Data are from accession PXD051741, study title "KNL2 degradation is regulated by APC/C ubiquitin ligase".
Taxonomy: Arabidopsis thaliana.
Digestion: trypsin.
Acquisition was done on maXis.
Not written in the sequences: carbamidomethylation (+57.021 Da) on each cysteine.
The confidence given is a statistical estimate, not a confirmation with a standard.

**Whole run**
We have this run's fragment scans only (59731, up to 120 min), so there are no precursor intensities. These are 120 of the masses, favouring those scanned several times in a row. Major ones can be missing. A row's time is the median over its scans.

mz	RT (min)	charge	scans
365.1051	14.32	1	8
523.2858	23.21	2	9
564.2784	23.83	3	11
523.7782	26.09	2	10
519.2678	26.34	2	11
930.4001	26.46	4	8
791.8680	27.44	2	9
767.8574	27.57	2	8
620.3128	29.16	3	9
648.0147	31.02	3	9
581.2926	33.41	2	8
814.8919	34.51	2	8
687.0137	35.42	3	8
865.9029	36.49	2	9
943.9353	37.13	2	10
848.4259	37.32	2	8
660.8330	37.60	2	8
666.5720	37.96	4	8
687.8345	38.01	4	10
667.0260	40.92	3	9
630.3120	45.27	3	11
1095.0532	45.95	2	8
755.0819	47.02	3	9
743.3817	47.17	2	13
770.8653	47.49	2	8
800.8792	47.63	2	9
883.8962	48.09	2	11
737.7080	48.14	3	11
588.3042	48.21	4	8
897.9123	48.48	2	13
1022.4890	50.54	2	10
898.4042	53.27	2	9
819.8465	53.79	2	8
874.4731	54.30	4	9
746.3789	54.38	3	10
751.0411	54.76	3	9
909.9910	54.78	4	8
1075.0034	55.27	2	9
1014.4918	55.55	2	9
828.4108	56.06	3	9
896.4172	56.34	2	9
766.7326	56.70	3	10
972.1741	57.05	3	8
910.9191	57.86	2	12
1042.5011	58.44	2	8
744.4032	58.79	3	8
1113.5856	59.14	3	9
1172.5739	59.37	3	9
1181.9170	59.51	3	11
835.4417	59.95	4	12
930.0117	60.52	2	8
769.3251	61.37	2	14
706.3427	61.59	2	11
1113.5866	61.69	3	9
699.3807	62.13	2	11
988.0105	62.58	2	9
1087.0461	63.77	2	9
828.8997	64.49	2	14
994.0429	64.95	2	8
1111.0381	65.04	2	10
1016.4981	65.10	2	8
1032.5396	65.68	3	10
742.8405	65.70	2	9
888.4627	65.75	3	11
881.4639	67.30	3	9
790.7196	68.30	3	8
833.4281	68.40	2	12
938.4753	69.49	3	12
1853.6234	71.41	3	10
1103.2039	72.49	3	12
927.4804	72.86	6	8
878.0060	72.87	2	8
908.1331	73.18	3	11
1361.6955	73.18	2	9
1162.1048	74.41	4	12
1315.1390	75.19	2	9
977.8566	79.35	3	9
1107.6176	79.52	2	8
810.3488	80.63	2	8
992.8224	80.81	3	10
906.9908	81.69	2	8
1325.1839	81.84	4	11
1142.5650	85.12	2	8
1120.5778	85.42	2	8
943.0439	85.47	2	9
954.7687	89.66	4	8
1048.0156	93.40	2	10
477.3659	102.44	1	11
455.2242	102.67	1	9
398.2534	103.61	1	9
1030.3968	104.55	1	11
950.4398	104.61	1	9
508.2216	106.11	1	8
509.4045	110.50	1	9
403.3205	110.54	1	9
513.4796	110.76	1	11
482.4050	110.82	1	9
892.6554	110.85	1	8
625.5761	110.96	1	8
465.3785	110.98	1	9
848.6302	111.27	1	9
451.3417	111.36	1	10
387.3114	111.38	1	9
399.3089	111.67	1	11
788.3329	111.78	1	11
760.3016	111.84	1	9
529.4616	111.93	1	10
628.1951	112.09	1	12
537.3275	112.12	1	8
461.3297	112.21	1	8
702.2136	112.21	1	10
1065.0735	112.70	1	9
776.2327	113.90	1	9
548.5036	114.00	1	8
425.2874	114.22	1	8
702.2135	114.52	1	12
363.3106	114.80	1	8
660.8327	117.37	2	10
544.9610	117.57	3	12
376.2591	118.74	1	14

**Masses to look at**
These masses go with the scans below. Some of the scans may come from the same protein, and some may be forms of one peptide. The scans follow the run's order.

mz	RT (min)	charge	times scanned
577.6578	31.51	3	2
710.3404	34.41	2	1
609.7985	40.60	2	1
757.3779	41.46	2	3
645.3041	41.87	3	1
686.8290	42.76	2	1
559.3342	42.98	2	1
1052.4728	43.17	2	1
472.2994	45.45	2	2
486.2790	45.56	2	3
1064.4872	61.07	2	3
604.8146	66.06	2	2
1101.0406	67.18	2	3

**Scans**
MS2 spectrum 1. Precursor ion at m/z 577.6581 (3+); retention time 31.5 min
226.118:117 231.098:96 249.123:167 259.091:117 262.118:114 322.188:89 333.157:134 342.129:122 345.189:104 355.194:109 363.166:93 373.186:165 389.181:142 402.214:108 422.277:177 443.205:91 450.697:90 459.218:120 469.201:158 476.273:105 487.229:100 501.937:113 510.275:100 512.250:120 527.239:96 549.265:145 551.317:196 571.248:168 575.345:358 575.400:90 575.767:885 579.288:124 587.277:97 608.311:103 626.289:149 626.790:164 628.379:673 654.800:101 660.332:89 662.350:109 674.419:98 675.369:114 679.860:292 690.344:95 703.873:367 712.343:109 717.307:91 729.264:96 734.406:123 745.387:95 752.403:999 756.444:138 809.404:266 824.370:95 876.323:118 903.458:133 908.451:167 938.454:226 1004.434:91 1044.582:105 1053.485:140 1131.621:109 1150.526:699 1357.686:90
Sequence: VKPGAFSPGRPTEFLK
Probability: 90%
Runners-up: none
Protein: Conserved oligomeric Golgi complex subunit 2 (COG2, F4JRR1)
Interpreted peaks: 501.937: y14^3+ | 675.369: y12^2+ | 703.873: y13^2+ | 734.406: y6 | 752.403: y14^2+ | 1044.582: y9 | 1131.621: y10

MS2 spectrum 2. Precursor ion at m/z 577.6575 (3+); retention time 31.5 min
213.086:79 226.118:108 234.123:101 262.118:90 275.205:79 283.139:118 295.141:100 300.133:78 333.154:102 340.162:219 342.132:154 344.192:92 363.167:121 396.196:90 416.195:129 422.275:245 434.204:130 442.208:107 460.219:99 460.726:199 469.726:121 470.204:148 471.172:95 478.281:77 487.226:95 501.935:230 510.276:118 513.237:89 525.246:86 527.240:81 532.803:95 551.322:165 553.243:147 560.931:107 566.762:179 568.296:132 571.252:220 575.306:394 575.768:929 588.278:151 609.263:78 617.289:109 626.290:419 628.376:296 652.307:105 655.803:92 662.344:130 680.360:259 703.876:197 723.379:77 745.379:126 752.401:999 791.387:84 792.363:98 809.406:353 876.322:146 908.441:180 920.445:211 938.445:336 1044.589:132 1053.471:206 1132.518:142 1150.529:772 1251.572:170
Same precursor as scan 1 and at about the same time. Shared peaks include scan 1's y9, y13^2+, y14^2+ and y14^3+.
Sequence: VKPGAFSPGRPTEFLK
Probability: 60%
Runners-up: none
Protein: Conserved oligomeric Golgi complex subunit 2 (COG2, F4JRR1), if the peptide is right
Interpreted peaks: 344.192: b7^2+ | 501.935: y14^3+ | 703.876: y13^2+ | 752.401: y14^2+ | 1044.589: y9

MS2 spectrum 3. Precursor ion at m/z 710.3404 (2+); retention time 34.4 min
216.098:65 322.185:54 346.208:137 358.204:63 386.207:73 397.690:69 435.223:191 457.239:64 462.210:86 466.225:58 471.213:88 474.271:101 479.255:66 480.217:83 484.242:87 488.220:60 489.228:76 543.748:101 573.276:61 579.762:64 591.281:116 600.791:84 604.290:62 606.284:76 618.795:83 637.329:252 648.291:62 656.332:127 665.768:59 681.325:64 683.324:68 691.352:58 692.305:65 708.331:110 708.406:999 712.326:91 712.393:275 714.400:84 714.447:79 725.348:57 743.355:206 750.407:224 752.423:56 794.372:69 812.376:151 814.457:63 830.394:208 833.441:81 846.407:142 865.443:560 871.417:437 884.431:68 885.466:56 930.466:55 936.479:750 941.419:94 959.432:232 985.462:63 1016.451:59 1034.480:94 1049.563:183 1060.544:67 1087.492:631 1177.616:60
Sequence: NTGIYPGGWQGNR
Probability: 50%
Runners-up: none
Protein: Pumilio homolog 5 (APUM5, Q9LJX4), if the peptide is right
Interpreted peaks: 216.098: b2 | 386.207: b4 | 871.417: y8 | 1034.480: y9

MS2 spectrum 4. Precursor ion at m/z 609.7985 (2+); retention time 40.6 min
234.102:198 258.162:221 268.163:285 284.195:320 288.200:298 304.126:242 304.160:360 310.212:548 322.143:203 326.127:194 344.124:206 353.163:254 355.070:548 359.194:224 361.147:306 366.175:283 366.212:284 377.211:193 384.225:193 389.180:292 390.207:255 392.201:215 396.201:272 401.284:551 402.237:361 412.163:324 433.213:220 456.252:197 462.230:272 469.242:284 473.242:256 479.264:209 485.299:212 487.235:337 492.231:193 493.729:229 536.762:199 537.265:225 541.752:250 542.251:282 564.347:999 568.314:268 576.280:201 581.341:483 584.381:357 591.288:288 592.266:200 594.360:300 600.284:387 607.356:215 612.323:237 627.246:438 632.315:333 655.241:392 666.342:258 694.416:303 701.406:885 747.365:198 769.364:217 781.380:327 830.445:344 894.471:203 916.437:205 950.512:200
Sequence: (pyro)-QNYEHYILR
Probability: 99%
Runners-up: none
Protein: Protein CHROMATIN REMODELING 24 (CHR24, Q8W103)
Interpreted peaks: 288.200: y2 | 361.147: a3 | 401.284: y3 | 564.347: y4 | 627.246: a5 | 655.241: b5 | 701.406: y5 | 830.445: y6

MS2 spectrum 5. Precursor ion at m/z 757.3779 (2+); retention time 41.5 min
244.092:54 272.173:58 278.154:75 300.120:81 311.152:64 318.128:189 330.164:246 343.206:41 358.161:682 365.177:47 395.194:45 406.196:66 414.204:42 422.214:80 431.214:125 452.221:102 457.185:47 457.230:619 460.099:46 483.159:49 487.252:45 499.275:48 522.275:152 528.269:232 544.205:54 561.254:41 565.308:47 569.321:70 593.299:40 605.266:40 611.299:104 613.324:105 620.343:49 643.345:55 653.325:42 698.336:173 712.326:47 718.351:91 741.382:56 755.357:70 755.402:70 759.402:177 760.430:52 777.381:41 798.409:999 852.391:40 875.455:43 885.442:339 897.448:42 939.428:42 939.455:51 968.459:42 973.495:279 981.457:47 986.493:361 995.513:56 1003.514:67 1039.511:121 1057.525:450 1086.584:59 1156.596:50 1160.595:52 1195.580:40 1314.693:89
Sequence: (ac)-SDLVATSPSPSSAPR
Probability: 99%
Runners-up: none
Protein: Conserved oligomeric Golgi complex subunit 2 (COG2, F4JRR1)
Interpreted peaks: 272.173: y2 | 330.164: a3 | 343.206: y3 | 358.161: b3 | 457.230: b4 | 528.269: b5 | 611.299: b6-H2O | 698.336: b7-H2O | 798.409: y8 | 885.442: y9 | 986.493: y10 | 1039.511: y11-H2O | 1057.525: y11 | 1156.596: y12

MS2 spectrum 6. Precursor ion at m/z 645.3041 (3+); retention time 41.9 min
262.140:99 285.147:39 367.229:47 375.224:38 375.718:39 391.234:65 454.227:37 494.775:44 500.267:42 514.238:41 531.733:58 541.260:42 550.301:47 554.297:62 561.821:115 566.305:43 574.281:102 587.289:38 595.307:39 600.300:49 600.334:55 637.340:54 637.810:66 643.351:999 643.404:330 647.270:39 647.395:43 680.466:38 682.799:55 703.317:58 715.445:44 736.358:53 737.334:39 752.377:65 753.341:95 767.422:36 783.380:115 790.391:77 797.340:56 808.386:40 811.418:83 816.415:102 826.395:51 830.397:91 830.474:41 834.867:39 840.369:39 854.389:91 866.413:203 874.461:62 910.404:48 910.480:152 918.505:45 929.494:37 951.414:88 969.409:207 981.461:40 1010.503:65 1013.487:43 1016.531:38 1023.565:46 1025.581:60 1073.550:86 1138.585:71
Sequence: LAMHIADNVDTDDFQTK
Probability: 90%
Runners-up: none
Protein: Protein CHROMATIN REMODELING 24 (CHR24, Q8W103)
Interpreted peaks: 566.305: b5 | 637.340: b6 | 752.377: b7 | 753.341: y6 | 834.867: b15-H2O^2+ | 854.389: y7 | 866.413: b8 | 951.414: y8-H2O | 969.409: y8

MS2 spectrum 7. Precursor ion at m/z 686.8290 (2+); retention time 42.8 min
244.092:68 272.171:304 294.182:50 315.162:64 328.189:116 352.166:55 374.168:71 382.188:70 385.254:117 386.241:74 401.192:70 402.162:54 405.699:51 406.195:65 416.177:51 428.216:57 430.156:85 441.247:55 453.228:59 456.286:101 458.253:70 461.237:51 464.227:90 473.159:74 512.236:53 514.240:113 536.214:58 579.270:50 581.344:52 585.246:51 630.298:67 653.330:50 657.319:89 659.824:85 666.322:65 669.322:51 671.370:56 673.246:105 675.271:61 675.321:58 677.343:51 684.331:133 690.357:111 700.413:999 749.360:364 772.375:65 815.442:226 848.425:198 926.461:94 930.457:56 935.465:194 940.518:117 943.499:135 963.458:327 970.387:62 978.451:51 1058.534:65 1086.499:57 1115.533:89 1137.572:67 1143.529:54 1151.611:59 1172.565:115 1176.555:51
Sequence: AENDQDPFAIPR
Probability: 99%
Runners-up: none
Protein: Ankyrin repeat family protein (At1g04780, Q8GXW8)
Interpreted peaks: 272.171: y2 | 385.254: y3 | 402.162: a4 | 430.156: b4 | 456.286: y4 | 473.159: internal-NDQD | 673.246: b6 | 700.413: y6 | 815.442: y7 | 926.461: y8-NH3 | 943.499: y8 | 970.387: b9-H2O | 1058.534: y9 | 1172.565: y10

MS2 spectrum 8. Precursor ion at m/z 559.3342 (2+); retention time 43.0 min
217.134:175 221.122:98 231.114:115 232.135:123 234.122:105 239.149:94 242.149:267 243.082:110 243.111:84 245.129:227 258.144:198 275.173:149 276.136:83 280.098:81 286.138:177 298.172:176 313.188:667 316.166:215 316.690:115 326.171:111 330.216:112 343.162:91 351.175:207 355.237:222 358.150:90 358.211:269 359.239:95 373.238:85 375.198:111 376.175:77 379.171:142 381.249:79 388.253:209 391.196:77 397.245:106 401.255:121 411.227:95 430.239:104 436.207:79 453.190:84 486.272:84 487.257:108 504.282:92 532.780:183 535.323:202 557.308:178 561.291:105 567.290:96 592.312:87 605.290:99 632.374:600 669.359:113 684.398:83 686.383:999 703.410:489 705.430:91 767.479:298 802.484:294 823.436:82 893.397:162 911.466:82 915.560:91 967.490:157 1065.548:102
Sequence: TTIVAPFIQK
Probability: 99%
Runners-up: none
Protein: Conserved oligomeric Golgi complex subunit 2 (COG2, F4JRR1)
Interpreted peaks: 258.144: y2-NH3 | 275.173: y2 | 298.172: b3-H2O | 316.166: internal-APF | 316.690: y5^2+ | 358.211: internal-PFI | 381.249: internal-IVAP | 388.253: y3 | 397.245: b4-H2O | 486.272: internal-PFIQ | 535.323: y4 | 632.374: y5 | 686.383: y6-NH3 | 703.410: y6 | 802.484: y7 | 915.560: y8

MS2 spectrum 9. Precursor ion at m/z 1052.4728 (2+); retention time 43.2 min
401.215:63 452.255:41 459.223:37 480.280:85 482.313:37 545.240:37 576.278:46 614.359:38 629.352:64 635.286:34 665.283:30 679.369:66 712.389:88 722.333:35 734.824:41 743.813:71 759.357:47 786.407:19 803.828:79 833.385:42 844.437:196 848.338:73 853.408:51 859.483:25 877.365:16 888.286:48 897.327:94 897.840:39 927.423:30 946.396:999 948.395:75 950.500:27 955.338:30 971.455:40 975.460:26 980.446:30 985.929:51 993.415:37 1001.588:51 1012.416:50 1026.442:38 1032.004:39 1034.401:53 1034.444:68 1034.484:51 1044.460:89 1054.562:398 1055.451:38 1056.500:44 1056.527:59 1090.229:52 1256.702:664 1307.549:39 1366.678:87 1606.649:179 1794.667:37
Sequence: VLPSTPSDWQNEDANSMGR
Probability: 90%
Runners-up: none
Protein: Conserved oligomeric Golgi complex subunit 2 (COG2, F4JRR1)
Interpreted peaks: 480.280: b5-H2O | 635.286: y6 | 803.828: y14^2+ | 946.396: y17^2+ | 993.415: y9 | 1307.549: y11 | 1606.649: y14

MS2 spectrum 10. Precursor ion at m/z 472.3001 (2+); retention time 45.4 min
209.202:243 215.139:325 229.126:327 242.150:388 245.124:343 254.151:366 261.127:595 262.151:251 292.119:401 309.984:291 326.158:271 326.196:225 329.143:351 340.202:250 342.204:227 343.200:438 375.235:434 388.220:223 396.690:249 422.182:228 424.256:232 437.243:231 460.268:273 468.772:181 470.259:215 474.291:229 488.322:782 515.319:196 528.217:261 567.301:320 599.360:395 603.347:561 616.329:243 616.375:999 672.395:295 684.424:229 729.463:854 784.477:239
Sequence: LTLQLLSR
Probability: 90%
Runners-up: none
Protein: Conserved oligomeric Golgi complex subunit 2 (COG2, F4JRR1)
Interpreted peaks: 215.139: b2 | 245.124: y2-NH3 | 262.151: y2 | 343.200: internal-TLQ | 375.235: y3 | 488.322: y4 | 599.360: y5-NH3 | 616.375: y5 | 729.463: y6

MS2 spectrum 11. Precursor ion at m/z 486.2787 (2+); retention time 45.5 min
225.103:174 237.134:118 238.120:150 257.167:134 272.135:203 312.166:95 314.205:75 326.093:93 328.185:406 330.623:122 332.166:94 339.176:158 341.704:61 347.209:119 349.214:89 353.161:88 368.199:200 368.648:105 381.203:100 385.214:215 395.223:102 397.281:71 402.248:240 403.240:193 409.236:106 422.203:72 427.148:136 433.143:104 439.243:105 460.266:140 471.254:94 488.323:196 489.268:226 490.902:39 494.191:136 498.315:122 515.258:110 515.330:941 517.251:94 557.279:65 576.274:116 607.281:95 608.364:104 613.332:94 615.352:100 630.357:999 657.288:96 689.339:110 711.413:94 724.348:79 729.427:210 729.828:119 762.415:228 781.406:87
Sequence: ELVDLINR
Probability: 98%
Runners-up: none
Protein: Conserved oligomeric Golgi complex subunit 2 (COG2, F4JRR1)
Interpreted peaks: 272.135: y2-NH3 | 314.205: a3 | 328.185: internal-LVD | 385.214: y3-NH3 | 402.248: y3 | 515.330: y4 | 613.332: y5-NH3 | 630.357: y5 | 711.413: y6-H2O | 729.427: y6

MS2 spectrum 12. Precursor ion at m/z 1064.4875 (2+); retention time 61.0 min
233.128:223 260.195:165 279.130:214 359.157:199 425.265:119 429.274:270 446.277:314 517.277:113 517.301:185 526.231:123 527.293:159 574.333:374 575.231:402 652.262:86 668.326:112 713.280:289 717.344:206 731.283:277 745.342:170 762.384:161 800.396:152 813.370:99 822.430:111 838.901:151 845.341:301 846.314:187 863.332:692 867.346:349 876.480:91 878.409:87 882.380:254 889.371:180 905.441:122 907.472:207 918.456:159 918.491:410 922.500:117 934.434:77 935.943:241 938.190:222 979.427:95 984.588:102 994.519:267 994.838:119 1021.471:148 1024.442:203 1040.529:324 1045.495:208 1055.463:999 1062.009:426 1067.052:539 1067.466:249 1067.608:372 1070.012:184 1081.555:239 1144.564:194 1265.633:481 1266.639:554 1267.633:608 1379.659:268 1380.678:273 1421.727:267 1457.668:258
Sequence: EETQSSSNPSSSWFQWIK
Probability: 99%
Runners-up: none
Protein: Ankyrin repeat family protein (At1g04780, Q8GXW8)
Interpreted peaks: 260.195: y2 | 359.157: internal-ETQ | 446.277: y3 | 574.333: y4 | 575.231: b5 | 731.283: b7-H2O | 845.341: b8-H2O | 846.314: b8-NH3 | 863.332: b8 | 907.472: y6 | 994.519: y7 | 1055.463: parent-H2O^2+ | 1081.555: y8 | 1265.633: y10 | 1266.639: y10 isotope | 1267.633: y10 2nd isotope | 1379.659: y11

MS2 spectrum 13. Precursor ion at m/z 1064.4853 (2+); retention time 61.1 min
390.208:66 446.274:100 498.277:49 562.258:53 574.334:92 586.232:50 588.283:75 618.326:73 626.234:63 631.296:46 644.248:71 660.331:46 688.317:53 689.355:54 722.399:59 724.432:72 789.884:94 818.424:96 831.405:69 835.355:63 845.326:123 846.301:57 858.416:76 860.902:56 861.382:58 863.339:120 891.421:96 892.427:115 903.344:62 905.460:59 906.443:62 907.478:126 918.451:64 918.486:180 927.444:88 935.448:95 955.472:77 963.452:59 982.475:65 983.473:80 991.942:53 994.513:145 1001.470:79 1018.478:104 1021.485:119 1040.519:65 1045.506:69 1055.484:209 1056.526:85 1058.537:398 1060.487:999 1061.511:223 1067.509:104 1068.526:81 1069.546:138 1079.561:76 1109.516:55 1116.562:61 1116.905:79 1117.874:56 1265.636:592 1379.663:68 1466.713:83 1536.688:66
Same precursor as scan 12 and at about the same time. Shared peaks include scan 12's b8, y3, y4, y6, y7, y10 and y11.
Sequence: EETQSSSNPSSSWFQWIK
Probability: 90%
Runners-up: none
Protein: Ankyrin repeat family protein (At1g04780, Q8GXW8)
Interpreted peaks: 446.274: y3 | 574.334: y4 | 644.248: b6-H2O | 845.326: b8-H2O | 846.301: b8-NH3 | 863.339: b8 | 907.478: y6 | 935.448: y16^2+ | 994.513: y7 | 1055.484: parent-H2O^2+ | 1265.636: y10 | 1379.663: y11 | 1466.713: y12 | 1536.688: y13-NH3

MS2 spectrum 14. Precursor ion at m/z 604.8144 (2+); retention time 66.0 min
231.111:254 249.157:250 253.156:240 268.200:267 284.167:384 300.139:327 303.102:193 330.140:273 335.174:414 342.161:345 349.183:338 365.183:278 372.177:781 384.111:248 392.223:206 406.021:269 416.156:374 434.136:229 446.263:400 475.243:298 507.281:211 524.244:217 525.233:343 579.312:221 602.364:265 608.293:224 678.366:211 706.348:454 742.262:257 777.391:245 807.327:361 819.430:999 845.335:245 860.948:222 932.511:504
Sequence: EFLIEEIMGK
Probability: 90%
Runners-up: none
Protein: Pumilio homolog 5 (APUM5, Q9LJX4)
Interpreted peaks: 335.174: y3 | 372.177: internal-IEE | 706.348: y6 | 819.430: y7 | 932.511: y8

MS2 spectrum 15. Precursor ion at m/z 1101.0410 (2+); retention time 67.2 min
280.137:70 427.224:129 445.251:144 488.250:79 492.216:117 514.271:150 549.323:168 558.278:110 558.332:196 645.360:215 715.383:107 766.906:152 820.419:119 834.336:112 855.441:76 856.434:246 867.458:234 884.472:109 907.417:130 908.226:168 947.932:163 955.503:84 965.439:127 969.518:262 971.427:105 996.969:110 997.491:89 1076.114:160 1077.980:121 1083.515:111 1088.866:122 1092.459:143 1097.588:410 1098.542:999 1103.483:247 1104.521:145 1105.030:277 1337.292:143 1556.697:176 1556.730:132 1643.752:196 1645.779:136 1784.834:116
Sequence: PSLFLSPNFDSESYISELR
Probability: 90%
Runners-up: none
Protein: Conserved oligomeric Golgi complex subunit 2 (COG2, F4JRR1)
Interpreted peaks: 445.251: b4 | 558.332: b5 | 645.360: b6 | 867.458: y7 | 1083.515: y9 | 1556.730: y13 | 1643.752: y14 | 1784.834: b16

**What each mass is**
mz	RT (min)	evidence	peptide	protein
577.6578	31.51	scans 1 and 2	VKPGAFSPGRPTEFLK	COG2
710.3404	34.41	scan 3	NTGIYPGGWQGNR (uncertain)	APUM5, if the peptide is right
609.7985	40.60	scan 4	(pyro)-QNYEHYILR	CHR24
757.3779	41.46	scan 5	(ac)-SDLVATSPSPSSAPR	COG2
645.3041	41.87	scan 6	LAMHIADNVDTDDFQTK	CHR24
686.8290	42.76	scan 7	AENDQDPFAIPR	Ankyrin repeat family protein (Q8GXW8)
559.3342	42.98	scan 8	TTIVAPFIQK	COG2
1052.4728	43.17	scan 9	VLPSTPSDWQNEDANSMGR	COG2
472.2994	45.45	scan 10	LTLQLLSR	COG2
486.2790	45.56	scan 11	ELVDLINR	COG2
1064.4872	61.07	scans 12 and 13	EETQSSSNPSSSWFQWIK	Ankyrin repeat family protein (Q8GXW8)
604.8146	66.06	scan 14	EFLIEEIMGK	APUM5
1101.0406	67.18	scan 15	PSLFLSPNFDSESYISELR	COG2

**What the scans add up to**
- Scans 1, 5, 8, 9, 10, 11 and 15: 7 peptides of Conserved oligomeric Golgi complex subunit 2 (COG2, F4JRR1). These scans cover residues 2-16, 35-53, 75-82, 165-183, 286-295, 363-378 and 488-495 of its 756 residues. Scan 2 may belong here too.
- Scans 4 and 6: 2 peptides of Protein CHROMATIN REMODELING 24 (CHR24, Q8W103). These scans cover residues 574-582 and 710-726 of its 1090 residues.
- Scans 7, 12 and 13: 2 peptides of Ankyrin repeat family protein (At1g04780, Q8GXW8). These scans cover residues 587-604 and 624-635 of its 664 residues.